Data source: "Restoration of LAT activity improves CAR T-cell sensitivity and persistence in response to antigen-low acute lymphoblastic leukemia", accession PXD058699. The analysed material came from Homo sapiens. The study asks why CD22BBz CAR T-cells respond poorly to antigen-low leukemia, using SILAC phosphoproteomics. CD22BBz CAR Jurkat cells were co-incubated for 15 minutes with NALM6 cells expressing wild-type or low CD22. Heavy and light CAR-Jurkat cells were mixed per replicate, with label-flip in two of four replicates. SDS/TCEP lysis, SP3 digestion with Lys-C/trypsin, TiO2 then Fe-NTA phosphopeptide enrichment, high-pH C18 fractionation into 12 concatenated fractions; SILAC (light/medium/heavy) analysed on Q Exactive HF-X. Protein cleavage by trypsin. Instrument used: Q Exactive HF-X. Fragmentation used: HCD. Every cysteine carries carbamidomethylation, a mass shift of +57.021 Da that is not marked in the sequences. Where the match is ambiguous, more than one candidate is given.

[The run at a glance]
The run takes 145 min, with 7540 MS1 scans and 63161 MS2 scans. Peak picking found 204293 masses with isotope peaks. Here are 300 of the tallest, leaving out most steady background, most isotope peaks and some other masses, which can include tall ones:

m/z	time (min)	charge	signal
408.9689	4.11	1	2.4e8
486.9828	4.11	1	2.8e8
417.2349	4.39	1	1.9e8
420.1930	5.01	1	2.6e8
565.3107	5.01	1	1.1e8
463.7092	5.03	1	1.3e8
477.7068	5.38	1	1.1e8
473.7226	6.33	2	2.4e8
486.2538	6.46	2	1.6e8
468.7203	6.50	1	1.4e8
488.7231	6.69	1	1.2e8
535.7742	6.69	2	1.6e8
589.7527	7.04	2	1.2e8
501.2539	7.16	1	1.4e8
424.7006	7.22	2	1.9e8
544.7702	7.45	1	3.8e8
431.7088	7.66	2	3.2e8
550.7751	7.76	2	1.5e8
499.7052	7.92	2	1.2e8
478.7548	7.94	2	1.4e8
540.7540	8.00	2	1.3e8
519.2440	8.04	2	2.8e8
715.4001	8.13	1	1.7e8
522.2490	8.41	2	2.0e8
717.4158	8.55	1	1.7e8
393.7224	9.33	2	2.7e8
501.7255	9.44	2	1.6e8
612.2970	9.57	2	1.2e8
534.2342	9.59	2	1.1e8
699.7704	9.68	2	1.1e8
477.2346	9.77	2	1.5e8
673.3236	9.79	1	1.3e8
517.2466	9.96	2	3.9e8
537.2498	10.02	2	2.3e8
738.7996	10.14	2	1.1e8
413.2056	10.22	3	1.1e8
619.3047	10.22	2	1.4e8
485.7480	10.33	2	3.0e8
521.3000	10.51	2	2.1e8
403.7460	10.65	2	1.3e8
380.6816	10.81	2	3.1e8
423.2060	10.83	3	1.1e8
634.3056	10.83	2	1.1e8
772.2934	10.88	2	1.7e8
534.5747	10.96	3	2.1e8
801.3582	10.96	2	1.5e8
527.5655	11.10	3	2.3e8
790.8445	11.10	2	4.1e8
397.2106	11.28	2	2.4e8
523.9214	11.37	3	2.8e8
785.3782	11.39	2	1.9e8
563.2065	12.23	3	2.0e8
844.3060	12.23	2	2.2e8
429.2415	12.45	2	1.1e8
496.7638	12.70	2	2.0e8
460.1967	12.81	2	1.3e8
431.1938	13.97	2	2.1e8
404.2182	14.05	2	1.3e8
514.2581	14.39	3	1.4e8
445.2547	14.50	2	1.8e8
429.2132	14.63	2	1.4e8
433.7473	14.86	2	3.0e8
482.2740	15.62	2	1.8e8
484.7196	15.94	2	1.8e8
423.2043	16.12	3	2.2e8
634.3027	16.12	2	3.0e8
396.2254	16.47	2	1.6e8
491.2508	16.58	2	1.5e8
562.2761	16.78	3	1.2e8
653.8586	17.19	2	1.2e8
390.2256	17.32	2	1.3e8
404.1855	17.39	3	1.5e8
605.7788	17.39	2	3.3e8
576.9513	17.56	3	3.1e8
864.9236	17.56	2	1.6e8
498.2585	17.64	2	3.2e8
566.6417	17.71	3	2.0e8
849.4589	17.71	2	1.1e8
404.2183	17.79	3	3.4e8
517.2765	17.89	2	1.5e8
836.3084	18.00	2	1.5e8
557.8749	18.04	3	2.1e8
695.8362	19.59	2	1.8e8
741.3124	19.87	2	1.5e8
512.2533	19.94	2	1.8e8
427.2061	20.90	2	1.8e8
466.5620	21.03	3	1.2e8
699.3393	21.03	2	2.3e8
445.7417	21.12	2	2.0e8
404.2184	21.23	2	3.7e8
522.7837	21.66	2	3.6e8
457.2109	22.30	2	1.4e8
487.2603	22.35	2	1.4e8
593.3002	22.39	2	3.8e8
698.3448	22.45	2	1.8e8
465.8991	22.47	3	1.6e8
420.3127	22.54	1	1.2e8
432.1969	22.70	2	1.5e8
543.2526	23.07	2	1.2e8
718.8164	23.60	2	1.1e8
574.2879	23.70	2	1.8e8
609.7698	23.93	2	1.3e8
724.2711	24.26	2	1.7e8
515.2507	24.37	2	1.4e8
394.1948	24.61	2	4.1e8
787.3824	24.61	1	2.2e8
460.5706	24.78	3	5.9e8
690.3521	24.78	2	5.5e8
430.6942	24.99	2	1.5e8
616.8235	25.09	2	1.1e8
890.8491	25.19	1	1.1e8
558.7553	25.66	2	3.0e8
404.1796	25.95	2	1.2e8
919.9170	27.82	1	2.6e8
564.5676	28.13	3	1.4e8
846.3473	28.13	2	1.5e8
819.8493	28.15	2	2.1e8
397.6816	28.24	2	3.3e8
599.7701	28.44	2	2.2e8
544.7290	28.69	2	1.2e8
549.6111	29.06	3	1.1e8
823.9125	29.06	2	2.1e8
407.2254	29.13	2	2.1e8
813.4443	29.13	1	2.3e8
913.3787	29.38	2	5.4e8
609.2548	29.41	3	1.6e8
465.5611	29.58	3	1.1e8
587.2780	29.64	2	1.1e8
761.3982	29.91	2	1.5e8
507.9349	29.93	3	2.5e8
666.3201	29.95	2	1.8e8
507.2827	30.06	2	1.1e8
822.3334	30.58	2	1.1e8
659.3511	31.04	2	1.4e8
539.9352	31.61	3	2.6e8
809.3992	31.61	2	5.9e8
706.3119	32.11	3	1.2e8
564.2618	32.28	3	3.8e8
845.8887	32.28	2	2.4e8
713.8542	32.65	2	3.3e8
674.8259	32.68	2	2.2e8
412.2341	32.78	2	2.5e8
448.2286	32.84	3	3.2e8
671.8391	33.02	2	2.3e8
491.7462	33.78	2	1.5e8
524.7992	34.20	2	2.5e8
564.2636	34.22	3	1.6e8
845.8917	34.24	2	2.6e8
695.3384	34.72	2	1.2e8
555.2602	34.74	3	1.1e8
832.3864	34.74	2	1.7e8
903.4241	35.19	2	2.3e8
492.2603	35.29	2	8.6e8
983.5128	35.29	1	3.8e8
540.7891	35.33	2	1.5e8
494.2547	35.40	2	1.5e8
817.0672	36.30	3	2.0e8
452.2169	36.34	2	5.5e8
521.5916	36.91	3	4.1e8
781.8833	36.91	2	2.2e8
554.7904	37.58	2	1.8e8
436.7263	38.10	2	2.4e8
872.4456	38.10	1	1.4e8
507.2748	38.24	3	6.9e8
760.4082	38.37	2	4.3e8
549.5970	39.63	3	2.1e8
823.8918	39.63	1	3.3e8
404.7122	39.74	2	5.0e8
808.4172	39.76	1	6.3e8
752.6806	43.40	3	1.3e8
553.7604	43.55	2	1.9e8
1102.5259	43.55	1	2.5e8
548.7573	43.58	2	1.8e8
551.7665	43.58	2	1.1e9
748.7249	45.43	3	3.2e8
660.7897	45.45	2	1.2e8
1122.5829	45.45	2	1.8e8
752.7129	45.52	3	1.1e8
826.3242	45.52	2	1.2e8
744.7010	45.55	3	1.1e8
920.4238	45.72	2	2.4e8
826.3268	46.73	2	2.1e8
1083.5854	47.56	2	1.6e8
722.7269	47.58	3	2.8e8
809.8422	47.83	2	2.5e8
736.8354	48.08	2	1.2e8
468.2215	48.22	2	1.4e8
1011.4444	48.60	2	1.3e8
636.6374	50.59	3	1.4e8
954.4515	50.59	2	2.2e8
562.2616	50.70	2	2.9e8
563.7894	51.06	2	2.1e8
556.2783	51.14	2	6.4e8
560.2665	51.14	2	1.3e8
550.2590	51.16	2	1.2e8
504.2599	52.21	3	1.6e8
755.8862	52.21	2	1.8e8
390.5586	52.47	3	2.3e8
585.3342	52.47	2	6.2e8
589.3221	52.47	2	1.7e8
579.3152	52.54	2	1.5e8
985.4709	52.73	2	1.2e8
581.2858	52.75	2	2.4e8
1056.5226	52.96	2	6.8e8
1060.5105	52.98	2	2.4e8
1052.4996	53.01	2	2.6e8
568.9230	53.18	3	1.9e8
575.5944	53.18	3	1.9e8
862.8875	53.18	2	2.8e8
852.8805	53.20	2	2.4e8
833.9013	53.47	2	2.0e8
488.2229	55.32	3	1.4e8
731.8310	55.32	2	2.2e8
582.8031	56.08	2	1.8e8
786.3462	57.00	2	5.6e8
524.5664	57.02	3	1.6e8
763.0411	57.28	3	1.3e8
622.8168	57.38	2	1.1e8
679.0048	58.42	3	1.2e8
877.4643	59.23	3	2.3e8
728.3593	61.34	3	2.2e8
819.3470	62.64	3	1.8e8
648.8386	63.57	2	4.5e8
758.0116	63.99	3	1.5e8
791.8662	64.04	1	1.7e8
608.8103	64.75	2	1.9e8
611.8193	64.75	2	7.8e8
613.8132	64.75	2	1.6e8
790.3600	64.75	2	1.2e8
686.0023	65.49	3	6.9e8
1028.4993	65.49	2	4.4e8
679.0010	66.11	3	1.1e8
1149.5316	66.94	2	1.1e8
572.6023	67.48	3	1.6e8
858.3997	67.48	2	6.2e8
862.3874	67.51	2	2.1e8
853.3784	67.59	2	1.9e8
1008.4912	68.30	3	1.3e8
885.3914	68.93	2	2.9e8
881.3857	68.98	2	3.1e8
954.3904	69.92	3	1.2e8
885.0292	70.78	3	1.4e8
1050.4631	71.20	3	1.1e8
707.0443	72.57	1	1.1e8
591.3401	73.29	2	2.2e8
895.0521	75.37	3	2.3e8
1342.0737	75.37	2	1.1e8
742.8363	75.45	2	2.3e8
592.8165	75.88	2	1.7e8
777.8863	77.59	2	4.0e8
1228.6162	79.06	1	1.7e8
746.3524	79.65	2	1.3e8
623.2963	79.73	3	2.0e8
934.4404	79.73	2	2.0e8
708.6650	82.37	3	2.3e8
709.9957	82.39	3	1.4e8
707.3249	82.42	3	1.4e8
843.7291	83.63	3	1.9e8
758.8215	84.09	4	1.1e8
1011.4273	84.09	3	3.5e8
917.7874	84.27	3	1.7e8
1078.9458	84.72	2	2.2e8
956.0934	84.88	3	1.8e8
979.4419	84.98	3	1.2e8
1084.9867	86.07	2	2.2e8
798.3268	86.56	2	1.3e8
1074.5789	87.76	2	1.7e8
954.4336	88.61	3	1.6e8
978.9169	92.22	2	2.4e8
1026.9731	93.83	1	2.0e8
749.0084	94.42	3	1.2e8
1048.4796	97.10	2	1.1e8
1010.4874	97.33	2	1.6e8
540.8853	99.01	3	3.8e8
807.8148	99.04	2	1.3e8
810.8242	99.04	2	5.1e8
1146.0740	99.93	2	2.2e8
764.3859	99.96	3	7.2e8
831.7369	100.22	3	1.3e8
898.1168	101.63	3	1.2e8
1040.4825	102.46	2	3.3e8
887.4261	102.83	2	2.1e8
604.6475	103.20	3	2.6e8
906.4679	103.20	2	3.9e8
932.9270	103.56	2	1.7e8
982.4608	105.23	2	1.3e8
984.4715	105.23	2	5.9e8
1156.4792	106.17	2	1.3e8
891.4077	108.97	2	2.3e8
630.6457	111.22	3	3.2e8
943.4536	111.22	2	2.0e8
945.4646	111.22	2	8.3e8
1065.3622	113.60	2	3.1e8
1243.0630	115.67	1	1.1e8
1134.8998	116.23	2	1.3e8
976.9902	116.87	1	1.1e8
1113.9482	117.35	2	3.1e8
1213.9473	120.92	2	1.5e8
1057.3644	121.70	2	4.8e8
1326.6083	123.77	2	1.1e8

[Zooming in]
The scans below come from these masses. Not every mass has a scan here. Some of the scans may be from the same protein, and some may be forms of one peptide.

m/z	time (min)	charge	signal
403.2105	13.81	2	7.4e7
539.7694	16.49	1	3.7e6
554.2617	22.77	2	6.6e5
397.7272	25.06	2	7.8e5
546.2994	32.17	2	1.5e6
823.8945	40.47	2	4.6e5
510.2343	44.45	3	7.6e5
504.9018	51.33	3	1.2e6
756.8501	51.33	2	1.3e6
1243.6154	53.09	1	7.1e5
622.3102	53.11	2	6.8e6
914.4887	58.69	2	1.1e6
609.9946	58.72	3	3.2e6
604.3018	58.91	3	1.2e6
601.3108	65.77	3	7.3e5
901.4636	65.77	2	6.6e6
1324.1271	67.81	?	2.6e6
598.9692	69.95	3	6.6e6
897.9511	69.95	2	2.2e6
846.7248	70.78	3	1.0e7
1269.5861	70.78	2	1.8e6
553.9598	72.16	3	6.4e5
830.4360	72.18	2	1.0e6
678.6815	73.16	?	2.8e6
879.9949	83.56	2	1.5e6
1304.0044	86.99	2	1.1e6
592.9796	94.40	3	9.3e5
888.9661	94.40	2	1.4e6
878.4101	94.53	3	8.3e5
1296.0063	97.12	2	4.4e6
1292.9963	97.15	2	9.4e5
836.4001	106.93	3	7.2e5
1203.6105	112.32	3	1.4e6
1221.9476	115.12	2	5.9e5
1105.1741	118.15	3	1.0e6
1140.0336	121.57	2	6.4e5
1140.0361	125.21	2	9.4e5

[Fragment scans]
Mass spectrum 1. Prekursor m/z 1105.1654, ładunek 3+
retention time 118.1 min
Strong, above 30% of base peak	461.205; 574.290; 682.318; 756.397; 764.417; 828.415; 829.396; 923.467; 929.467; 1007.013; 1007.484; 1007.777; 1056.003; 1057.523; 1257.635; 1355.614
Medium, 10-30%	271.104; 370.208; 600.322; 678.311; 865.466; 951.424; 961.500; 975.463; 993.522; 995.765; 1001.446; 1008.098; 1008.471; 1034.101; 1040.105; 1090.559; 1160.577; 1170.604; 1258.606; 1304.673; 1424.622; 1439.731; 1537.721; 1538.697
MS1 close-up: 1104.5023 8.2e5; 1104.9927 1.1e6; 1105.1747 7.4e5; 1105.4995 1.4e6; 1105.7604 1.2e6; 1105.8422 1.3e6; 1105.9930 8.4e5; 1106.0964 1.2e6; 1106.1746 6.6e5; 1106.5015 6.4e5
Matches:
1. VASSSSGNNFLSGSPAS(ph)PMGDILQTPQFQM(ox)R(+6) [0.25]
2. VASSSSGNNFLSGS(ph)PASPMGDILQTPQFQM(ox)R(+6) [0.25]
3. VASSSSGNNFLS(ph)GSPASPMGDILQTPQFQM(ox)R(+6) [0.05]
4. another sequence or form [0.45]
The fragments leave the site open.
Assignments (best match): 828.415 y6; 929.467 y7; 1057.523 y8; 764.417 y6-CH4SO; 1170.604 y9; 865.466 y7-CH4SO; 1001.446 y17-NH3 2+; 993.522 y8-CH4SO; 951.424 b10

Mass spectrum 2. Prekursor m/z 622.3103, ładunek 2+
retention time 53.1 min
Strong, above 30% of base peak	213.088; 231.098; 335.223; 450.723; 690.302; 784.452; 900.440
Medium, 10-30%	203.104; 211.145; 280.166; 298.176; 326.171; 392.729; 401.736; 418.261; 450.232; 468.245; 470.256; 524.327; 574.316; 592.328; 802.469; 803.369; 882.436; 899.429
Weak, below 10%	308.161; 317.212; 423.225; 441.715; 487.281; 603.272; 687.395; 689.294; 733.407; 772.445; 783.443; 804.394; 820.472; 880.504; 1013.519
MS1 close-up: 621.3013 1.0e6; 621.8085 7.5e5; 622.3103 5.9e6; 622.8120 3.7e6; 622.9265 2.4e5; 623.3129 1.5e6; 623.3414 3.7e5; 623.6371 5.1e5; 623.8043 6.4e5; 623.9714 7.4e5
Matches:
1. ETLPISST(ph)PSK(+4) [0.90]
2. ETLPISS(ph)TPSK(+4) [0.05]
The fragments leave the site open.
Assignments (best match): 900.440 y8; 213.088 b2-H2O; 690.302 y6; 450.723 y8 2+; 335.223 y3; 231.098 b2; 326.171 b3-H2O; 211.145 int. LP; 418.261 y4-H3PO4; 802.469 y8-H3PO4; 203.104 a2; 298.176 int. PIS; 592.328 y6-H3PO4; 882.436 y8-H2O; 280.166 int. PIS-H2O; 401.736 y8-H3PO4 2+; 423.225 b4-H2O; 1013.519 y9; 317.212 y3-H2O; 603.272 y5; 441.715 y8-H2O 2+

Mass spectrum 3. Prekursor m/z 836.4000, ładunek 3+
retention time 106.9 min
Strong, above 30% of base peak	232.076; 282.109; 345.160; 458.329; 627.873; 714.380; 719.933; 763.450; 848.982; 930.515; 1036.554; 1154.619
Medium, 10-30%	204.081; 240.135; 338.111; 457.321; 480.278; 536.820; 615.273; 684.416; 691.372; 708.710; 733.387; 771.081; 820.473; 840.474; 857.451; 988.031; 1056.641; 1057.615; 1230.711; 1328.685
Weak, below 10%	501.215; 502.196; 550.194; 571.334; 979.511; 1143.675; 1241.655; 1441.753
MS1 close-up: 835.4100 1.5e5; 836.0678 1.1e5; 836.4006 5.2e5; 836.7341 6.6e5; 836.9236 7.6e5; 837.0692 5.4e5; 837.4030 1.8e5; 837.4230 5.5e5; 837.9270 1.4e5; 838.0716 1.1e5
Matches:
1. LGS(ph)PDYGNSALLS(ph)LPGYR(+6)PTTR(+6) [0.98]
Assignments: 848.982 y16-H3PO4 2+; 930.515 y17-H3PO4 2+; 763.450 y14-H3PO4 2+; 627.873 y11-H3PO4 2+; 719.933 y13-H3PO4 2+; 1036.554 y19-H3PO4 2+; 684.416 y12-H3PO4 2+; 480.278 y4; 820.473 y15-H3PO4 2+; 988.031 y18-H3PO4 2+; 338.111 b3; 536.820 y9 2+; 615.273 b6-H3PO4; 240.135 b3-H3PO4; 571.334 y10-H3PO4 2+; 979.511 y17 2+; 550.194 b5

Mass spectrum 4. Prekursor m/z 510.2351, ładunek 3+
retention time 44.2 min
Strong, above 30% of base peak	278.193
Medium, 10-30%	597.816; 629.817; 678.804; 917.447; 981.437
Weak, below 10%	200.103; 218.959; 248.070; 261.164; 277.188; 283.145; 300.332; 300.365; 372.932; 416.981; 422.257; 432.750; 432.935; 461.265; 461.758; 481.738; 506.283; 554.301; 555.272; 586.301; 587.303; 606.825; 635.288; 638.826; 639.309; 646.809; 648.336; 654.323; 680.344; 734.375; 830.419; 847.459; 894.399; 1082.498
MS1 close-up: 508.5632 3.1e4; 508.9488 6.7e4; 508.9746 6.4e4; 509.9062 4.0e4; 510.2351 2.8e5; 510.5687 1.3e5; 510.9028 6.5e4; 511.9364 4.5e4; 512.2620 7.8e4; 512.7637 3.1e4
Matches:
1. ATSCFPR(+6)PM(ox)T(ph)PR(+6) [0.99]
Assignments: 278.193 y2; 629.817 y10-H3PO4 2+; 678.804 y10 2+; 586.301 y9-H3PO4 2+; 555.272 y8 2+; 680.344 y11-H3PO4 2+; 506.283 y8-H3PO4 2+; 248.070 int. SC; 432.750 y7-H3PO4 2+; 646.809 y10-CH4SO 2+; 481.738 y7 2+; 261.164 y2-NH3; 635.288 y9 2+

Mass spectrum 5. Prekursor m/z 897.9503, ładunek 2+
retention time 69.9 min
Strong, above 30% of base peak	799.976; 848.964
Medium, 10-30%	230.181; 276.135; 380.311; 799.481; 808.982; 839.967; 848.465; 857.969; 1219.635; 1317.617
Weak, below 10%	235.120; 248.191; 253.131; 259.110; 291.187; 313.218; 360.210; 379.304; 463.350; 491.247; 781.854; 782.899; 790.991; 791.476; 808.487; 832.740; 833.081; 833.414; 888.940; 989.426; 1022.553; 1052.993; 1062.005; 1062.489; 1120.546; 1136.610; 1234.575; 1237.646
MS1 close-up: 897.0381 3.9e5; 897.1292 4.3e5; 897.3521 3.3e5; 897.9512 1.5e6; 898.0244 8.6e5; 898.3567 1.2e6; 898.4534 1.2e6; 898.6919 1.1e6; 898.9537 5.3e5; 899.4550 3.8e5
Matches:
1. R(+6)QS(ph)MAFSILNT(ph)PK(+4)K(+4) [0.85]
2. another sequence or form [0.15]
Assignments: 848.964 p-H3PO4 2+; 380.311 y3; 1317.617 b11-H3PO4; 230.181 int. PK(+4); 1136.610 b10-H3PO4; 491.247 b4-H3PO4; 360.210 b3-H3PO4; 291.187 b2; 463.350 y4-H3PO4; 888.940 p-H2O 2+; 1234.575 b10; 1022.553 b9-H3PO4; 989.426 b8-H2O; 1120.546 b9

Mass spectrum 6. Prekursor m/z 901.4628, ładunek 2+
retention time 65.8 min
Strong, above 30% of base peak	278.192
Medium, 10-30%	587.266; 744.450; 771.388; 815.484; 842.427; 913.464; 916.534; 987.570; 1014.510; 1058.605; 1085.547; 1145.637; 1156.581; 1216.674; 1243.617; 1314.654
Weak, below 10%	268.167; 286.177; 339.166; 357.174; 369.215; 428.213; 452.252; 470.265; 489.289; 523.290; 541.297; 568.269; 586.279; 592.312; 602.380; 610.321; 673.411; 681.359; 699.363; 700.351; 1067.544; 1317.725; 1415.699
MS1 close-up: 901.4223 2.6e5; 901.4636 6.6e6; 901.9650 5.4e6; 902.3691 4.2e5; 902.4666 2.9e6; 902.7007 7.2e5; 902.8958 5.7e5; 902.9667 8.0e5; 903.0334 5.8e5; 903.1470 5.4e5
Matches:
1. IATTTASAATAAAIGAT(ph)PR(+6) [0.99]
Assignments: 278.192 y2; 1145.637 y13-H3PO4; 1243.617 y13; 1085.547 y11; 987.570 y11-H3PO4; 1014.510 y10; 587.266 y5; 916.534 y10-H3PO4; 842.427 y8; 1156.581 y12; 913.464 y9; 1216.674 y14-H3PO4; 771.388 y7; 1058.605 y12-H3PO4; 1314.654 y14; 815.484 y9-H3PO4; 744.450 y8-H3PO4; 1415.699 y15; 489.289 y5-H3PO4; 700.351 y6; 369.215 b4-H2O; 1317.725 y15-H3PO4; 673.411 y7-H3PO4; 699.363 b8-H2O; 541.297 b6-H2O; 286.177 b3; 268.167 b3-H2O; 470.265 b5-H2O; 1067.544 y11-H2O

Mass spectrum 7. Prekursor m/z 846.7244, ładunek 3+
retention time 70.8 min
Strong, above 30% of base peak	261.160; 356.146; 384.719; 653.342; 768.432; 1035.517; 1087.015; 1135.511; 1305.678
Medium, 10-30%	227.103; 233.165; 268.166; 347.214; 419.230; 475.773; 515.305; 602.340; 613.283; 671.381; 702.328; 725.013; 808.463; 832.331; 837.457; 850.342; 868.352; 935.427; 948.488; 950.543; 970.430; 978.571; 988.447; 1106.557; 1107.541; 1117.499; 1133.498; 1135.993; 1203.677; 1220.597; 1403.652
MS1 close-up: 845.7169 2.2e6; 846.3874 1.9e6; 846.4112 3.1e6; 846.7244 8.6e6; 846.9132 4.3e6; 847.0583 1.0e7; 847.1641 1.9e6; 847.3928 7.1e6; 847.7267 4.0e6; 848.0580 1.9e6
Matches:
1. APVPSTCSSTFPEELS(ph)PPSHQAK(+4) [0.90]
Assignments: 768.432 y7; 1305.678 y12-H3PO4; 653.342 y12-H3PO4 2+; 1087.015 y20-H3PO4 2+; 1135.511 b11; 384.719 y7 2+; 356.146 int. PEE; 268.166 b3; 227.103 int. PE; 970.430 b10-H2O; 988.447 b10; 1403.652 y12; 950.543 y9-H3PO4; 671.381 y6; 419.230 y8-H3PO4 2+; 837.457 y8-H3PO4; 935.427 y8; 1117.499 b11-H2O; 702.328 y12 2+; 475.773 y9-H3PO4 2+; 1135.993 y20 2+

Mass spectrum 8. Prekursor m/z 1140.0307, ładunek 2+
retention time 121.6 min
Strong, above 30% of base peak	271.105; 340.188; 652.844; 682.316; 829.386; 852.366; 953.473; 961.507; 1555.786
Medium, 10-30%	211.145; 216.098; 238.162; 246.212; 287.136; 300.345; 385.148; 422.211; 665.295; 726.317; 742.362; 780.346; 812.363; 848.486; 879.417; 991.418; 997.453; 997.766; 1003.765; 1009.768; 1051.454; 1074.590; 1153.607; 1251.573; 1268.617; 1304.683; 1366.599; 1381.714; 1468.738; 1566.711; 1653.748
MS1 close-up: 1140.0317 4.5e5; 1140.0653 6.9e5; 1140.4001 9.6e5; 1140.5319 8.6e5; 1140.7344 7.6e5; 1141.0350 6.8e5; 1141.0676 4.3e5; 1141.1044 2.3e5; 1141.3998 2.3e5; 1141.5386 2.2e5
Matches:
1. SQAPLESSLDSLGDVFLDS(ph)GR(+6) [0.99]
Assignments: 340.188 int. PLE; 953.473 y9-H3PO4; 1555.786 y15-H3PO4; 216.098 b2; 780.346 y6; 1051.454 y9; 1153.607 y11-H3PO4; 422.211 y4-H3PO4; 1251.573 y11; 1268.617 b13-NH3; 1566.711 y14; 1366.599 y12; 238.162 y2; 1468.738 y14-H3PO4; 287.136 b3; 1381.714 y13-H3PO4; 1653.748 y15; 879.417 y7

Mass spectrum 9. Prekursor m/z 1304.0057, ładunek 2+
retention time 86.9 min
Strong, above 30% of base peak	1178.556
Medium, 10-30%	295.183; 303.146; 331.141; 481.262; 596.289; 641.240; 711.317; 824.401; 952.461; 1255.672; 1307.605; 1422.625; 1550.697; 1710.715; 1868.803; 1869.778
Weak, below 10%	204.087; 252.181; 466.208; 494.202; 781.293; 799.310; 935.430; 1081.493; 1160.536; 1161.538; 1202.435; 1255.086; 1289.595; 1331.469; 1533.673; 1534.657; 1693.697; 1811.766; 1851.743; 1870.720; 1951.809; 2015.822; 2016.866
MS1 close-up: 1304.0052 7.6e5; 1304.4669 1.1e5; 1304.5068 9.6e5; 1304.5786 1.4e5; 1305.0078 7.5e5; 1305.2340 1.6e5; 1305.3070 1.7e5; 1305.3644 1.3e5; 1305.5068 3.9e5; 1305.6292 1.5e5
Matches:
1. NS(ph)FYM(ox)GTCQDEPEQLDDWNR(+6) [0.99]
Assignments: 1178.556 y9; 1307.605 y10; 481.262 y3; 711.317 y5; 596.289 y4; 1710.715 y13; 1422.625 y11; 824.401 y6; 331.141 b3-H3PO4; 952.461 y7; 641.240 b5-H3PO4; 295.183 y2; 1550.697 y12; 1331.469 b11-H3PO4; 1161.538 y9-NH3; 494.202 b4-H3PO4; 799.310 b7-H3PO4; 1289.595 y10-H2O; 1811.766 y14; 2015.822 y16; 935.430 y7-NH3; 1693.697 y13-NH3; 1202.435 b10-H3PO4; 1160.536 y9-H2O

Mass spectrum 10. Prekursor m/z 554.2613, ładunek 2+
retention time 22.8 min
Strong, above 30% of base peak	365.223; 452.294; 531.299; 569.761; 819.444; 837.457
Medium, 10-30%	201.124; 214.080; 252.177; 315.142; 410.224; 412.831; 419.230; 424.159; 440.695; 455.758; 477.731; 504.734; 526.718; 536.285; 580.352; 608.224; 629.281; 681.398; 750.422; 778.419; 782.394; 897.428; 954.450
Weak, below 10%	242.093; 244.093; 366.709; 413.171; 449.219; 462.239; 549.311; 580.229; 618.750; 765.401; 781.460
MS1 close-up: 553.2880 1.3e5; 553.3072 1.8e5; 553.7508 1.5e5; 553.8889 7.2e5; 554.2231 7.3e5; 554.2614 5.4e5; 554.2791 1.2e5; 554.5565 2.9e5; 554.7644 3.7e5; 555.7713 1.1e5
Matches:
1. ATSS(ph)TQSLAR(+6) [0.95]
Assignments: 837.457 y8-H3PO4; 452.294 y4; 580.352 y5; 419.230 y8-H3PO4 2+; 750.422 y7-H3PO4; 681.398 y6; 252.177 y2

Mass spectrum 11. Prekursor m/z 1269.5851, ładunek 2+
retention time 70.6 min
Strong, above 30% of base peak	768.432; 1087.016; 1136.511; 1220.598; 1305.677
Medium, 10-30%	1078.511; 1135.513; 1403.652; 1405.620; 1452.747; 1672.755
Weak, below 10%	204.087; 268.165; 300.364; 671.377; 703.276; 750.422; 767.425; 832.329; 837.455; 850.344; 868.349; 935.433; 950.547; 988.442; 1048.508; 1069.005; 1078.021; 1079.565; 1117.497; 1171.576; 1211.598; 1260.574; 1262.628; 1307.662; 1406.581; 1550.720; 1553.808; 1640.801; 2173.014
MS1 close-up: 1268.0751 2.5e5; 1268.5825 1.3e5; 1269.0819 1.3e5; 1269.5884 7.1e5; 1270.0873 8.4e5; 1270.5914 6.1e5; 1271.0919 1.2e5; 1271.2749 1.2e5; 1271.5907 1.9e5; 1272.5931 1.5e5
The same neutral mass as scan 7, in a different charge state and at about the same time. Shared peaks include scan 7's b3, b10, b11, y6, y7, y8 and y12.
Matches:
1. APVPSTCSSTFPEELS(ph)PPSHQAK(+4) [0.90]
Assignments: 768.432 y7; 1220.598 p-H3PO4 2+; 1087.016 y20-H3PO4 2+; 1305.677 y12-H3PO4; 1403.652 y12; 1135.513 b11; 1672.755 b16-H3PO4; 1452.747 y13-H3PO4; 750.422 y7-H2O; 935.433 y8; 1117.497 b11-H2O; 950.547 y9-H3PO4; 1553.808 y14-H3PO4; 268.165 b3; 837.455 y8-H3PO4; 1550.720 y13; 1048.508 y9; 988.442 b10; 671.377 y6; 2173.014 y20-H3PO4; 1260.574 p-H2O 2+

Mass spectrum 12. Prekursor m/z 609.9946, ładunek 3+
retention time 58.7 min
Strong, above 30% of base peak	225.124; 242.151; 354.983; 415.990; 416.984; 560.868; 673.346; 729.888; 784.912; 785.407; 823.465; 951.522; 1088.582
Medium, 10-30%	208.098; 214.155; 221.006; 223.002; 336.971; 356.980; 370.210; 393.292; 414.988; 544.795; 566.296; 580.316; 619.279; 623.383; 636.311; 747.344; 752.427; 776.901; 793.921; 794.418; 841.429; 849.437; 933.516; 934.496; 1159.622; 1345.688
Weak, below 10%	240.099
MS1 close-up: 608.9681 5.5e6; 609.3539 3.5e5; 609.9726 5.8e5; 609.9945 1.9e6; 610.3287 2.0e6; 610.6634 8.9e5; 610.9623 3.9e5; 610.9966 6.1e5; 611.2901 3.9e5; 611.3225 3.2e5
Matches:
1. LQQLGEAHQAETEVLR(+6) [0.99]
Assignments: 785.407 y14-NH3 2+; 823.465 y7; 951.522 y8; 242.151 b2; 673.346 y12 2+; 784.912 y14-H2O 2+; 729.888 y13 2+; 1088.582 y9; 225.124 b2-NH3; 544.795 y9 2+; 849.437 y15-NH3 2+; 623.383 y5; 752.427 y6; 580.316 y10 2+; 1345.688 y12; 214.155 a2; 370.210 b3; 1159.622 y10; 794.418 y14 2+ isotope; 934.496 y8-NH3; 793.921 y14 2+; 393.292 y3; 933.516 y8-H2O

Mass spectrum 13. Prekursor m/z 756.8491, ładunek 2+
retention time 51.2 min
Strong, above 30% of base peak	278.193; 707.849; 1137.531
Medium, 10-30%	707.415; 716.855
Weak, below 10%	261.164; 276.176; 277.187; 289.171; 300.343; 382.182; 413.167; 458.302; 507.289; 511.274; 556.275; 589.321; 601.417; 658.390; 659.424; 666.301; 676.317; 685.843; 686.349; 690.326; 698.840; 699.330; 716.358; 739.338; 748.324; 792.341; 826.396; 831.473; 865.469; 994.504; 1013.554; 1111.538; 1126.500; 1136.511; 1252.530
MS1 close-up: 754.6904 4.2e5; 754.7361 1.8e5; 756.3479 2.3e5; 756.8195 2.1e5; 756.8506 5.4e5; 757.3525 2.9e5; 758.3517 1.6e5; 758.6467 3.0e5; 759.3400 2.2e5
Matches:
1. ATSCFPR(+6)PMT(ph)PR(+6) [0.40]
2. another sequence or form [0.60]
Assignments: 707.849 p-H3PO4 2+; 278.193 y2; 1137.531 b10-H3PO4; 826.396 b7; 261.164 y2-NH3; 589.321 y5-H3PO4; 748.324 p-NH3 2+

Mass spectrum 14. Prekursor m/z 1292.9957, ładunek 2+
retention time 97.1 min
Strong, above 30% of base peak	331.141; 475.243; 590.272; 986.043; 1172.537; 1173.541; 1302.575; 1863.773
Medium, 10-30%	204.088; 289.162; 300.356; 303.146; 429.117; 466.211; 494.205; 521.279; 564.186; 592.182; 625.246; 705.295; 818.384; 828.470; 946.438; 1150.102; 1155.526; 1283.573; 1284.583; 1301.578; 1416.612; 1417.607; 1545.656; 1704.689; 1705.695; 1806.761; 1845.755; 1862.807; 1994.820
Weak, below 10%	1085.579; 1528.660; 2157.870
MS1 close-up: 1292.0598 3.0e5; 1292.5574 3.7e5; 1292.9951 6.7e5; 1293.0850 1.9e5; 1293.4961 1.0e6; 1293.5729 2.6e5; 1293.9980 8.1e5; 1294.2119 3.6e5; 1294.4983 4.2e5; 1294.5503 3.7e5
Matches:
1. NS(ph)FYMGTCQDEPEQLDDWNR [0.99]
Assignments: 1173.541 y9 isotope; 1172.537 y9; 331.141 b3-H3PO4; 475.243 y3; 1302.575 y10 isotope; 590.272 y4; 1705.695 y13 isotope; 705.295 y5; 494.205 b4-H3PO4; 1301.578 y10; 1417.607 y11 isotope; 1416.612 y11; 818.384 y6; 946.438 y7; 1704.689 y13; 592.182 b4; 289.162 y2; 625.246 b5-H3PO4; 564.186 a4; 1284.583 y10-H2O isotope; 1845.755 y15-NH3; 1283.573 y10-H2O; 429.117 b3; 1155.526 y9-NH3

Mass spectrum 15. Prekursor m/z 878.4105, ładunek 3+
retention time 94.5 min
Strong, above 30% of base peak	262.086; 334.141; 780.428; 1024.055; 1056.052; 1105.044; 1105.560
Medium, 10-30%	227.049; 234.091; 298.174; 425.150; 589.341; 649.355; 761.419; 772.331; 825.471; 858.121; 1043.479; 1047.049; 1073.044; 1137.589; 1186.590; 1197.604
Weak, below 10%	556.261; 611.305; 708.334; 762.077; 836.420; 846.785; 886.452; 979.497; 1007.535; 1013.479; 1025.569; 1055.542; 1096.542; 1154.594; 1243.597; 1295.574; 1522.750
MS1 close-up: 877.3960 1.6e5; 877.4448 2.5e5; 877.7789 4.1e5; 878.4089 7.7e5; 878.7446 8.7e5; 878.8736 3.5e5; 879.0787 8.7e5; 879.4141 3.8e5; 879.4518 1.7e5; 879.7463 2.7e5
Matches:
1. TCYPLESR(+6)PS(ph)LSLGTITDEEM(ox)K(+4) [0.60]
2. TCYPLESR(+6)PSLS(ph)LGTITDEEM(ox)K(+4) [0.20]
3. TCYPLES(ph)R(+6)PSLSLGTITDEEM(ox)K(+4) [0.05]
The fragments leave the site open.
Assignments (best match): 262.086 b2; 1056.052 y19-H3PO4 2+; 1105.044 y19 2+; 1137.589 y20-H3PO4 2+; 234.091 a2; 1073.044 y19-CH4SO 2+; 1043.479 y9; 425.150 b3; 772.331 y6; 589.341 int. PLESR(+6); 298.174 y2; 1186.590 y20 2+; 1096.542 y19-NH3 2+; 556.261 y4; 1007.535 y18-H3PO4 2+; 1013.479 b8; 886.452 y16-H3PO4 2+; 1243.597 y11; 708.334 y6-CH4SO; 1522.750 y14-H3PO4

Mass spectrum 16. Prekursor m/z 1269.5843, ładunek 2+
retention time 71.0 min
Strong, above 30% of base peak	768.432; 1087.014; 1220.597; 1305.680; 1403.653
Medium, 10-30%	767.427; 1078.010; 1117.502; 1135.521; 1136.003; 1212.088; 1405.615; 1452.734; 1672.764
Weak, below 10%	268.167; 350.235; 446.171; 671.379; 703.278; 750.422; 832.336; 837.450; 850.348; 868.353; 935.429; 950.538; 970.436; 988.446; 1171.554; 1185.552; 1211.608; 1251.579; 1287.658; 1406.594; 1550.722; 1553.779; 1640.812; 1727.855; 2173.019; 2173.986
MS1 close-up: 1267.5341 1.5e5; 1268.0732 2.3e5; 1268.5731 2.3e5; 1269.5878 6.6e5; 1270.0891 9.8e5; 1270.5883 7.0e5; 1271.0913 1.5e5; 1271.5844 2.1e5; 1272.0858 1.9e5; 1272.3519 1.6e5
Same precursor as scan 11 and at about the same time. Recurring here: that scan's b3, b10, b11, y6, y7, y8, y12 and y13.
Matches:
1. APVPSTCSSTFPEELS(ph)PPSHQAK(+4) [0.99]
Assignments: 768.432 y7; 1220.597 p-H3PO4 2+; 1305.680 y12-H3PO4; 1087.014 y20-H3PO4 2+; 1403.653 y12; 1136.003 y20 2+; 1135.521 b11; 1672.764 b16-H3PO4; 1452.734 y13-H3PO4; 1117.502 b11-H2O; 750.422 y7-H2O; 1550.722 y13; 837.450 y8-H3PO4; 1640.812 y15-H3PO4; 268.167 b3; 950.538 y9-H3PO4; 935.429 y8; 2173.019 y20-H3PO4; 988.446 b10; 671.379 y6; 1727.855 y16-H3PO4; 970.436 b10-H2O; 350.235 y3; 446.171 int. PSTC

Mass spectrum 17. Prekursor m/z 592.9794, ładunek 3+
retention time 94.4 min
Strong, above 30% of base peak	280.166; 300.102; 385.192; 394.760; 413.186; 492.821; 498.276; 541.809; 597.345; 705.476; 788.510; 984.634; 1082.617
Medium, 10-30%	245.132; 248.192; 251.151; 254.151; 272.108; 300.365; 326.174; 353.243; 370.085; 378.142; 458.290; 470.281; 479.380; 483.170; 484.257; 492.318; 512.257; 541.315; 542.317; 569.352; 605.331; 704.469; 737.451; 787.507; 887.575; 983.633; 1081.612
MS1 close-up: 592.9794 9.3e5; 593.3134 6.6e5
Matches:
1. LS(ph)AMLVPVT(ph)PEVK(+4)PK(+4) [0.99]
Assignments: 597.345 b6-H3PO4; 984.634 y9-H3PO4; 705.476 y6; 492.821 y9-H3PO4 2+; 541.809 y9 2+; 385.192 b4-H3PO4; 498.276 b5-H3PO4; 788.510 y7-H3PO4; 1082.617 y9; 394.760 y7-H3PO4 2+; 353.243 y6 2+; 248.192 y2; 378.142 int. PVT(ph); 254.151 b3-H3PO4; 479.380 y4; 326.174 int. PEV; 370.085 int. S(ph)AM; 245.132 int. ML; 458.290 int. PEVK(+4); 483.170 b4; 887.575 y8-H3PO4

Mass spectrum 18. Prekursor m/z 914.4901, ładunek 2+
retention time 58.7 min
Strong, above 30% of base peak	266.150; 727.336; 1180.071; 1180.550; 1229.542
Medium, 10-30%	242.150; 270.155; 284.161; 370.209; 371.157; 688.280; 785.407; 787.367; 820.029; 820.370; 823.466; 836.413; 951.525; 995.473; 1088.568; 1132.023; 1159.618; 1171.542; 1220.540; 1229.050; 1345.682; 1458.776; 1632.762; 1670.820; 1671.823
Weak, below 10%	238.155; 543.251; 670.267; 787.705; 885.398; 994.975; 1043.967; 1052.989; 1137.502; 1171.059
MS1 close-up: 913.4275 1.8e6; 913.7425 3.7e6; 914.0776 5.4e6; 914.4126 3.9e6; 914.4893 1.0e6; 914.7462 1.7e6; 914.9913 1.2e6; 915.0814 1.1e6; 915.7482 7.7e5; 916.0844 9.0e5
Same neutral mass as scan 12, in a different charge state and at about the same time. Recurring here: that scan's b2, b3, y7, y8, y9, y10 and y12.
Matches:
1. LQQLGEAHQAETEVLR(+6) [0.90]
Assignments: 1345.682 y12; 1088.568 y9; 242.150 b2; 1159.618 y10; 370.209 b3; 951.525 y8; 785.407 y14-NH3 2+; 1458.776 y13; 823.466 y7

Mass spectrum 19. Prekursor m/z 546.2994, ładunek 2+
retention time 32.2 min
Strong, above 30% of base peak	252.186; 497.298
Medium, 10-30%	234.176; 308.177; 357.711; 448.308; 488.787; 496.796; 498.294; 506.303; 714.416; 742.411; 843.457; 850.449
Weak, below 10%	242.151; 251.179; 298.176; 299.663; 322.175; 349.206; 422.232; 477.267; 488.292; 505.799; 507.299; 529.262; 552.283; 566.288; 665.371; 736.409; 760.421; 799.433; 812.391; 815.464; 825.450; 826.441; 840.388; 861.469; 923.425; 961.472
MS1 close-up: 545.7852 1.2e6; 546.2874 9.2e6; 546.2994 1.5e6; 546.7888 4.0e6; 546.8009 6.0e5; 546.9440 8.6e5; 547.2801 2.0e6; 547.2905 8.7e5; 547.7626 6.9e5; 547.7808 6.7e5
Matches:
1. LQNALNEQR(+6) [0.80]
2. another sequence or form [0.20]
Assignments: 850.449 y7; 665.371 y5; 736.409 y6; 552.283 y4; 242.151 b2; 961.472 y8-NH3

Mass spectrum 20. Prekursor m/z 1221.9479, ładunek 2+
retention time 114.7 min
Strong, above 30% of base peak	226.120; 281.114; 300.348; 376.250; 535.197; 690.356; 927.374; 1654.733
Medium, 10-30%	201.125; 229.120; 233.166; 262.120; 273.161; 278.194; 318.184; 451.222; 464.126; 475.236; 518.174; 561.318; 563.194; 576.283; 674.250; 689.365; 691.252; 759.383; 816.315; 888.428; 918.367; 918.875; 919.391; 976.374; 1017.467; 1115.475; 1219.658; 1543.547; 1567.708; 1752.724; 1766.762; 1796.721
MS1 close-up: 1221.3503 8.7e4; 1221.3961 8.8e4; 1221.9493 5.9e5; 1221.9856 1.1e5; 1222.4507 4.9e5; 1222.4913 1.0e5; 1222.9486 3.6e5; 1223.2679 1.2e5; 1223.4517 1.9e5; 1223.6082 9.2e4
Matches:
1. VEAK(+4)EES(ph)EES(ph)DEDM(ox)GFGLFD [0.99]
Assignments: 281.114 y2; 690.356 b6; 318.184 int. FGL; 976.374 b17-H3PO4 2+; 229.120 b2; 201.125 a2; 262.120 int. GFG; 888.428 b8-H3PO4; 1543.547 b13-H3PO4; 561.318 b5; 759.383 b7-H3PO4; 1017.467 b9-H3PO4; 451.222 y4

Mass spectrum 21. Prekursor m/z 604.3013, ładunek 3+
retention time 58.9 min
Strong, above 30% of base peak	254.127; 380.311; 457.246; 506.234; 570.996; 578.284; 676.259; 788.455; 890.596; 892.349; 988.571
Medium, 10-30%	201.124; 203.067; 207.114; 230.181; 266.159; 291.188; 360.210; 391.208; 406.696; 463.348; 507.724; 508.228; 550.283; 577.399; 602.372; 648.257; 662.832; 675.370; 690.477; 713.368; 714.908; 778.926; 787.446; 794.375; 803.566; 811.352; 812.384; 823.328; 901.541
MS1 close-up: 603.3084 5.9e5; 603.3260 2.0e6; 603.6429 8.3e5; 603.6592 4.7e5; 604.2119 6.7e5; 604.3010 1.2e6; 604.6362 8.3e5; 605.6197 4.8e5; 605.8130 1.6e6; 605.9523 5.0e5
Matches:
1. R(+6)QS(ph)M(ox)AFSILNT(ph)PK(+4)K(+4) [0.99]
Assignments: 676.259 b5; 788.455 y6; 988.571 y8; 892.349 b7-H2O; 578.284 b5-H3PO4; 380.311 y3; 890.596 y8-H3PO4; 254.127 b4-H3PO4 2+; 690.477 y6-H3PO4; 463.348 y4-H3PO4; 577.399 y5-H3PO4; 675.370 y5; 823.328 b6; 901.541 y7; 201.124 int. SI; 812.384 b7-H3PO4; 230.181 int. PK(+4); 406.696 b7-H3PO4 2+; 291.188 b2; 803.566 y7-H3PO4; 360.210 b3-H3PO4

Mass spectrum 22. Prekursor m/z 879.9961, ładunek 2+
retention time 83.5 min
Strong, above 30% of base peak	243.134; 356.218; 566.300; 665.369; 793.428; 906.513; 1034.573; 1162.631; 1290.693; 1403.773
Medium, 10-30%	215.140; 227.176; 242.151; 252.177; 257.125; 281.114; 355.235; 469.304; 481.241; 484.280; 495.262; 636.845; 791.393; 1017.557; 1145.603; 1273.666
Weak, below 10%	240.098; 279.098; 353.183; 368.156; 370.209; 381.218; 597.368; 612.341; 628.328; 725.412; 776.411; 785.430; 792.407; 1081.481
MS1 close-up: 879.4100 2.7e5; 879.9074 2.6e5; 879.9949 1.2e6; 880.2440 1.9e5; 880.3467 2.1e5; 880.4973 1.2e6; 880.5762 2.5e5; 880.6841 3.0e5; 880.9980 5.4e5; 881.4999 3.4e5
Matches:
1. LEILQQQLQVANEAR(+6) [0.99]
Assignments: 243.134 b2; 1162.631 y10; 1290.693 y11; 1034.573 y9; 906.513 y8; 793.428 y7; 356.218 b3; 566.300 y5; 665.369 y6; 1403.773 y12; 1273.666 y11-NH3; 495.262 y4; 1145.603 y10-NH3; 227.176 int. IL; 215.140 a2; 252.177 y2; 242.151 int. LQ; 469.304 b4; 257.125 int. QQ; 636.845 y11-H2O 2+; 484.280 int. EILQ; 355.235 int. ILQ; 370.209 int. LQQ; 381.218 y3; 597.368 b5

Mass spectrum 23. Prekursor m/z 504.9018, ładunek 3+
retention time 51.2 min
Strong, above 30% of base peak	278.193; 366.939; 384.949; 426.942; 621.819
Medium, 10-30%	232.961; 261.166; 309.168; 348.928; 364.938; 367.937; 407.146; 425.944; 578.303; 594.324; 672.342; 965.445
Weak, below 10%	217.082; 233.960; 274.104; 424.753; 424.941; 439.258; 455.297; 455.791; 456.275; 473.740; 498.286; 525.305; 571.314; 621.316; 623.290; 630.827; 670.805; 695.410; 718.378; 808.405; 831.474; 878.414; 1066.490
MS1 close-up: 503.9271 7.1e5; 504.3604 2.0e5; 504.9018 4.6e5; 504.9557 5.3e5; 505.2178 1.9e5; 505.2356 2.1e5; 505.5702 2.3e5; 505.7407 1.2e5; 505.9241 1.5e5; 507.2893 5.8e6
Against scan 4, this peptide measures about 16.00 Da lighter. Shared peaks include scan 4's y2. Shifted by that mass, divided by the ion's charge: that scan's y7 2+ to 473.740, y10 2+ to 670.805.
Matches:
1. ATSCFPR(+6)PMT(ph)PR(+6) [0.99]
Assignments: 278.193 y2; 621.819 y10-H3PO4 2+; 261.166 y2-NH3; 672.342 y11-H3PO4 2+; 578.303 y9-H3PO4 2+; 498.286 y8-H3PO4 2+; 424.753 y7-H3PO4 2+; 670.805 y10 2+; 473.740 y7 2+

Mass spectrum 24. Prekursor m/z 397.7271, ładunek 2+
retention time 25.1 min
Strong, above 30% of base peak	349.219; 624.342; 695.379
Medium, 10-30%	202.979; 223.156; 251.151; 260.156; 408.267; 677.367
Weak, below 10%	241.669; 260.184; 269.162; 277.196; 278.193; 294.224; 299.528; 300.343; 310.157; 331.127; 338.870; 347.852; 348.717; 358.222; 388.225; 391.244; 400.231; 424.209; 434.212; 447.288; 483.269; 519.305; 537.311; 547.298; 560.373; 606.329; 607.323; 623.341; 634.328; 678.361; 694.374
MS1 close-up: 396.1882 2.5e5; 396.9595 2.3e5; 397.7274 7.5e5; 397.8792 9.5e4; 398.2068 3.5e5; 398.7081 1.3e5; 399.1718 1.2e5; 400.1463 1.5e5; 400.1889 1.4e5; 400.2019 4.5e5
Matches:
1. VASENLR(+6) [0.99]
Assignments: 624.342 y5; 695.379 y6; 408.267 y3; 260.156 y4-H2O 2+; 677.367 y6-H2O; 519.305 y4-H2O; 537.311 y4; 391.244 y3-NH3; 606.329 y5-H2O; 331.127 int. SEN; 269.162 y4 2+; 294.224 y2; 277.196 y2-NH3

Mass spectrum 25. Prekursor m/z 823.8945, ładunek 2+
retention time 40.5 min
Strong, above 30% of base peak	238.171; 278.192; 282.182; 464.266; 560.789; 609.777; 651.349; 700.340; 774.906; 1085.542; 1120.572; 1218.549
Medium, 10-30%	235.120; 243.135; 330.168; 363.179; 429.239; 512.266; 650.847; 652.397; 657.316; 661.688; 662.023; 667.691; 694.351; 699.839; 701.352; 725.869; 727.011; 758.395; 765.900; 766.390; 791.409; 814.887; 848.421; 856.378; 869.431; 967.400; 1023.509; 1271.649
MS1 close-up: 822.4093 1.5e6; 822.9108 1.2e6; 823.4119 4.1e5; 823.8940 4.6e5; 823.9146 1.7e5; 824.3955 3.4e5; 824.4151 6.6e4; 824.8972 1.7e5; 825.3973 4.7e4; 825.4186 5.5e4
Matches:
1. VSLEPHQGPGT(ph)PESK(+4) [0.99]
Assignments: 774.906 p-H3PO4 2+; 464.266 y4; 1120.572 y11-H3PO4; 1085.542 b11-H3PO4; 560.789 y11-H3PO4 2+; 282.182 b3-H2O; 238.171 y2; 609.777 y11 2+; 1218.549 y11; 758.395 y8-H3PO4; 235.120 int. PH; 856.378 y8; 791.409 b7; 699.839 b14-H3PO4 2+; 848.421 b8; 429.239 b4; 330.168 int. SLE; 512.266 y10-H3PO4 2+; 363.179 int. PHQ; 243.135 int. LE; 814.887 p-H2O 2+

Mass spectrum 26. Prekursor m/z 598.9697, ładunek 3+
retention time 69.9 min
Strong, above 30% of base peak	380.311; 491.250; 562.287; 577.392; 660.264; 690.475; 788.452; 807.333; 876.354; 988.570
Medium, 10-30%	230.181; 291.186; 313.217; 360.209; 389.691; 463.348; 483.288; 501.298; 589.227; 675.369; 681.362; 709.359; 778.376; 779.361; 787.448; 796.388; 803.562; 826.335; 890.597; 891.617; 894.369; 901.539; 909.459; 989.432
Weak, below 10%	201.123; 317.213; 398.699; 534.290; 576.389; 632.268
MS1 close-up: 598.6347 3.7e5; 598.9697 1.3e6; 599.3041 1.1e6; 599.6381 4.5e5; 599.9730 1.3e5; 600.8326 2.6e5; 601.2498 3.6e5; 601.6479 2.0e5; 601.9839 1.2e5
Against scan 21, the neutral mass is about 15.99 Da lighter. The peaks in common include scan 21's b2, y3, y5, y6, y7 and y8. Shifted by that mass: that scan's b5 to 660.264, b6 to 807.333.
Matches:
1. R(+6)QS(ph)MAFSILNT(ph)PK(+4)K(+4) [0.99]
Assignments: 660.264 b5; 876.354 b7-H2O; 788.452 y6; 491.250 b4-H3PO4; 562.287 b5-H3PO4; 380.311 y3; 577.392 y5-H3PO4; 690.475 y6-H3PO4; 988.570 y8; 807.333 b6; 463.348 y4-H3PO4; 890.597 y8-H3PO4; 675.369 y5; 709.359 b6-H3PO4; 901.539 y7; 230.181 int. PK(+4); 360.209 b3-H3PO4; 796.388 b7-H3PO4; 589.227 b4; 803.562 y7-H3PO4; 989.432 b8-H2O; 894.369 b7; 291.186 b2; 398.699 b7-H3PO4 2+; 201.123 int. SI; 632.268 a5

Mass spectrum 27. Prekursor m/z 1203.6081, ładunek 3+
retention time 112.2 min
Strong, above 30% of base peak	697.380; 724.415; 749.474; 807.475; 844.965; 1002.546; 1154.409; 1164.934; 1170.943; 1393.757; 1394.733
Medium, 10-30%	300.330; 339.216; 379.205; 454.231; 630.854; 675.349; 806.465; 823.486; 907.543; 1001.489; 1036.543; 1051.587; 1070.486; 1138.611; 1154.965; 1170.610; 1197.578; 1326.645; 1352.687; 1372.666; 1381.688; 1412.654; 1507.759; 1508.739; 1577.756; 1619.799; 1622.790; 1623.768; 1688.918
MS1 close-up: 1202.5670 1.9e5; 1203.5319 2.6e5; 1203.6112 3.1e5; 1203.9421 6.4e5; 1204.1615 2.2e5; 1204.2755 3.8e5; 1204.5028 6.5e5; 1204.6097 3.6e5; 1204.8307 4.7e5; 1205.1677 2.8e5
Matches:
1. SR(+6)EPQAK(+4)PQLDLSIDSLDLS(ph)CEEGTPLSITSK(+4) [0.80]
2. SR(+6)EPQAK(+4)PQLDLSIDSLDLSCEEGT(ph)PLSITSK(+4) [0.10]
The fragments leave the site open.
Assignments (best match): 1170.943 p-H3PO4 3+; 807.475 b7; 749.474 y7; 1002.546 b18 2+; 844.965 b15 2+; 339.216 y3; 1622.790 y15-H3PO4; 907.543 y9; 675.349 b6; 1507.759 y14-H3PO4; 1381.688 b25-H3PO4 2+; 379.205 b3; 630.854 b11 2+; 1688.918 b15; 454.231 int. PQLD; 1352.687 y25-H3PO4 2+

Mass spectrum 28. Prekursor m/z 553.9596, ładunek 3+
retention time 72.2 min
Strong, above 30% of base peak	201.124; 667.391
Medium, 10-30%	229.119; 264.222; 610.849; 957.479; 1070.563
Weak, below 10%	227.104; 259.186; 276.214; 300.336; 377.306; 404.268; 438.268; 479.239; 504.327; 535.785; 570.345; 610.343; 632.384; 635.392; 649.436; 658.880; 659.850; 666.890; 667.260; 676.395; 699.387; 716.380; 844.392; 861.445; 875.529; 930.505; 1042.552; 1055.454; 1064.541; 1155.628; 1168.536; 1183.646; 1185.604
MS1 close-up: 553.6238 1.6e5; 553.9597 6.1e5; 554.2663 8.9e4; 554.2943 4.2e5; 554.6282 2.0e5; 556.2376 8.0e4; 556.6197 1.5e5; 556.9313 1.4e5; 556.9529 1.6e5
Matches:
1. DIIR(+6)QPS(ph)EEEIIK(+4) [0.99]
Assignments: 201.124 a2; 667.391 y11-H3PO4 2+; 610.849 y10-H3PO4 2+; 229.119 b2; 264.222 y2; 716.380 y11 2+; 930.505 y8-H3PO4; 632.384 b5; 504.327 b4; 276.214 int. IR(+6); 377.306 y3; 635.392 y5

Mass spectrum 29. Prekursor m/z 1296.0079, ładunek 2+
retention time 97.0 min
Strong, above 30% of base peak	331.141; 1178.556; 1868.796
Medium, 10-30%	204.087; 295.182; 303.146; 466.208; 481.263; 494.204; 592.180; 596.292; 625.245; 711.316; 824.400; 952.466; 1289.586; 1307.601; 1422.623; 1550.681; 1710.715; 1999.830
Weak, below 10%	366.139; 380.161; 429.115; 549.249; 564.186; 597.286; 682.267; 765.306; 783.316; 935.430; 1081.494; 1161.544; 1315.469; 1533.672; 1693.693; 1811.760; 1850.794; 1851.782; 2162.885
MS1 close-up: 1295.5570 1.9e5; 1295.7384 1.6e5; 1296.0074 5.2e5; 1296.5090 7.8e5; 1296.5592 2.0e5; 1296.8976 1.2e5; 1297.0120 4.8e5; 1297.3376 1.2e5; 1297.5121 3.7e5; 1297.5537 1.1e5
Relative to scan 14, the neutral mass is about 6.02 Da heavier. Recurring here: that scan's b3 and b4. Moved by the same mass: scan 14's y2 to 295.182, y3 to 481.263, y4 to 596.292, y5 to 711.316, y6 to 824.400.
Matches:
1. NS(ph)FYMGTCQDEPEQLDDWNR(+6) [0.99]
Assignments: 1178.556 y9; 1868.796 y15; 331.141 b3-H3PO4; 481.263 y3; 1307.601 y10; 596.292 y4; 1710.715 y13; 711.316 y5; 1999.830 y16; 824.400 y6; 494.204 b4-H3PO4; 1422.623 y11; 952.466 y7; 625.245 b5-H3PO4; 592.180 b4; 295.182 y2; 1550.681 y12; 1289.586 y10-H2O; 564.186 a4; 1811.760 y14; 1851.782 y15-H2O isotope; 1533.672 y12-NH3; 429.115 b3; 1315.469 b11-H3PO4; 1850.794 y15-H2O; 783.316 b7-H3PO4; 1693.693 y13-NH3; 1081.494 y8; 682.267 b6-H3PO4; 2162.885 y17; 935.430 y7-NH3

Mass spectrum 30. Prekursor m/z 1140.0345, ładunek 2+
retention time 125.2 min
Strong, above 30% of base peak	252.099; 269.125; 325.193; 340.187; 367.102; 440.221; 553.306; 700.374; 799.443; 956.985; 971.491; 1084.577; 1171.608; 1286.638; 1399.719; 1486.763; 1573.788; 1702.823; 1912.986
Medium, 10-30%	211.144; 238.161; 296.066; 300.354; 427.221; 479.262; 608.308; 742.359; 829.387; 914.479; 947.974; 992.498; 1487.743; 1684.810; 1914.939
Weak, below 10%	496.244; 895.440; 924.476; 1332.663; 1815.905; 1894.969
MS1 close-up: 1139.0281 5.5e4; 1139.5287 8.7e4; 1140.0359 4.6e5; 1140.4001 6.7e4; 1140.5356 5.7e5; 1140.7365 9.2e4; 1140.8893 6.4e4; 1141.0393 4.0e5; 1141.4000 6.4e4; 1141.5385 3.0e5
Matches:
1. S(ph)QAPLESSLDSLGDVFLDSGR(+6) [0.99]
Assignments: 971.491 y9; 1573.788 y15; 1171.608 y11; 1286.638 y12; 325.193 y3; 269.125 b3-H3PO4; 1486.763 y14; 956.985 y18 2+; 700.374 y6; 340.187 int. PLE; 799.443 y7; 1702.823 y16; 440.221 y4; 367.102 b3; 1399.719 y13; 553.306 y5; 1084.577 y10; 296.066 b2; 211.144 int. PL; 914.479 y8; 427.221 int. PLES; 608.308 b6-H3PO4; 947.974 y18-H2O 2+; 479.262 b5-H3PO4; 238.161 y2; 992.498 y19 2+; 1684.810 y16-H2O; 1815.905 y17; 1894.969 y18-H2O

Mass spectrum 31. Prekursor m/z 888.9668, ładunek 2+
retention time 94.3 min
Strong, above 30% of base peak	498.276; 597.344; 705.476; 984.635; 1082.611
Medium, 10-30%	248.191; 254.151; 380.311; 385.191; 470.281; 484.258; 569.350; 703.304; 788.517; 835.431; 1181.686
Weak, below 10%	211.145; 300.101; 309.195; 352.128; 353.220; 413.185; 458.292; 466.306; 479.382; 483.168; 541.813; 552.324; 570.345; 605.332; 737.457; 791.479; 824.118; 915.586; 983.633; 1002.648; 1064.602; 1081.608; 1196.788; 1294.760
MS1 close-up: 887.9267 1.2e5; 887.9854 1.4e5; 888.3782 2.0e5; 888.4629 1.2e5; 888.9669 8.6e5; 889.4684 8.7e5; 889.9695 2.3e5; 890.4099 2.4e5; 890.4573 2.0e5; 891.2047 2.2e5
Same neutral mass as scan 17, in a different charge state and at about the same time. The peaks in common include scan 17's b4, y2, y4, y6, y9 and y9 2+.
Matches:
1. LS(ph)AMLVPVT(ph)PEVK(+4)PK(+4) [0.99]
Assignments: 1082.611 y9; 597.344 b6-H3PO4; 984.635 y9-H3PO4; 498.276 b5-H3PO4; 705.476 y6; 385.191 b4-H3PO4; 1181.686 y10; 703.304 int. PVT(ph)PEV; 254.151 b3-H3PO4; 248.191 y2; 380.311 y3; 788.517 y7-H3PO4; 483.168 b4; 1064.602 y9-H2O; 541.813 y9 2+; 458.292 int. PEVK(+4); 1294.760 y11; 479.382 y4; 1196.788 y11-H3PO4; 352.128 b3

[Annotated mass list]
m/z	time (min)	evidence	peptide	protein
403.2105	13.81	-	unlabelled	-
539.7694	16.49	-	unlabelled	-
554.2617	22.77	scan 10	ATSS(ph)TQSLAR(+6)	NUMA1
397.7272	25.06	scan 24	VASENLR(+6)	NUMA1
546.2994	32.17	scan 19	LQNALNEQR(+6) (uncertain)	NUMA1, if the peptide is right
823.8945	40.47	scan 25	VSLEPHQGPGT(ph)PESK(+4)	NUMA1
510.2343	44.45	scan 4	ATSCFPR(+6)PM(ox)T(ph)PR(+6)	NUMA1
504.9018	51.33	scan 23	ATSCFPR(+6)PMT(ph)PR(+6)	NUMA1
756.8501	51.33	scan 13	ATSCFPR(+6)PMT(ph)PR(+6) (only a guess)	NUMA1, if the peptide is right
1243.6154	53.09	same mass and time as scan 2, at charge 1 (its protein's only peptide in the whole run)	ETLPISST(ph)PSK(+4) (site uncertain)	FOXM1 (rests on one peptide)
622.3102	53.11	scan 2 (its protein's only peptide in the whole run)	ETLPISST(ph)PSK(+4) (site uncertain)	FOXM1 (rests on one peptide)
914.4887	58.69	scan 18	LQQLGEAHQAETEVLR(+6)	NUMA1
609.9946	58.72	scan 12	LQQLGEAHQAETEVLR(+6)	NUMA1
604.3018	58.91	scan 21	R(+6)QS(ph)M(ox)AFSILNT(ph)PK(+4)K(+4)	NUMA1
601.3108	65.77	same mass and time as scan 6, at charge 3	IATTTASAATAAAIGAT(ph)PR(+6)	NUMA1
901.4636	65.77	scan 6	IATTTASAATAAAIGAT(ph)PR(+6)	NUMA1
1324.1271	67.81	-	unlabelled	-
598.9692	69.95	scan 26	R(+6)QS(ph)MAFSILNT(ph)PK(+4)K(+4)	NUMA1
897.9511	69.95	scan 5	R(+6)QS(ph)MAFSILNT(ph)PK(+4)K(+4)	NUMA1
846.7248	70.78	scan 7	APVPSTCSSTFPEELS(ph)PPSHQAK(+4)	NUMA1
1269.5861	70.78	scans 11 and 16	APVPSTCSSTFPEELS(ph)PPSHQAK(+4)	NUMA1
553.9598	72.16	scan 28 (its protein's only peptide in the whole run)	DIIR(+6)QPS(ph)EEEIIK(+4)	PEA15 (rests on one peptide)
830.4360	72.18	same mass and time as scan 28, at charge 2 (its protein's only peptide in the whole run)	DIIR(+6)QPS(ph)EEEIIK(+4)	PEA15 (rests on one peptide)
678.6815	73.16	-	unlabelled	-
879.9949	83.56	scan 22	LEILQQQLQVANEAR(+6)	NUMA1
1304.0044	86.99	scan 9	NS(ph)FYM(ox)GTCQDEPEQLDDWNR(+6)	NUMA1
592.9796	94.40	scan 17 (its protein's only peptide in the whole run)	LS(ph)AMLVPVT(ph)PEVK(+4)PK(+4)	HMGN5 (rests on one peptide)
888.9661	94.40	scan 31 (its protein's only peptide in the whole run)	LS(ph)AMLVPVT(ph)PEVK(+4)PK(+4)	HMGN5 (rests on one peptide)
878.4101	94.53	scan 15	TCYPLESR(+6)PS(ph)LSLGTITDEEM(ox)K(+4) (site uncertain)	NUMA1
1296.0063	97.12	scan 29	NS(ph)FYMGTCQDEPEQLDDWNR(+6)	NUMA1
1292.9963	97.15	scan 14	NS(ph)FYMGTCQDEPEQLDDWNR	NUMA1
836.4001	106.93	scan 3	LGS(ph)PDYGNSALLS(ph)LPGYR(+6)PTTR(+6)	NUMA1
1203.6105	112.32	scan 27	SR(+6)EPQAK(+4)PQLDLSIDSLDLS(ph)CEEGTPLSITSK(+4) (site uncertain)	NUMA1
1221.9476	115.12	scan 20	VEAK(+4)EES(ph)EES(ph)DEDM(ox)GFGLFD	RPLP0P6 (or a close relative)
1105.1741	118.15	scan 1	VASSSSGNNFLSGSPAS(ph)PMGDILQTPQFQM(ox)R(+6) (only a guess)	NUMA1, if the peptide is right
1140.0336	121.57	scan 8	SQAPLESSLDSLGDVFLDS(ph)GR(+6)	NUMA1
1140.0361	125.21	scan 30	S(ph)QAPLESSLDSLGDVFLDSGR(+6)	NUMA1

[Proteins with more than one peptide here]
- Scans 3, 4, 5, 6, 7, 8, 9, 10, 11, 12, 14, 15, 16, 18, 21, 22, 23, 24, 25, 26, 27, 29 and 30: 14 peptides of Nuclear mitotic apparatus protein 1 (NUMA1, Q14980). These scans cover residues 154-176, 617-631, 771-786, 1306-1312, 1709-1740, 1782-1802, 1850-1881, 1900-1919, 1936-1957, 1990-2004, 2006-2017, 2045-2058 and 2090-2108 of its 2115 residues. Scans 1, 13 and 19 may belong here too.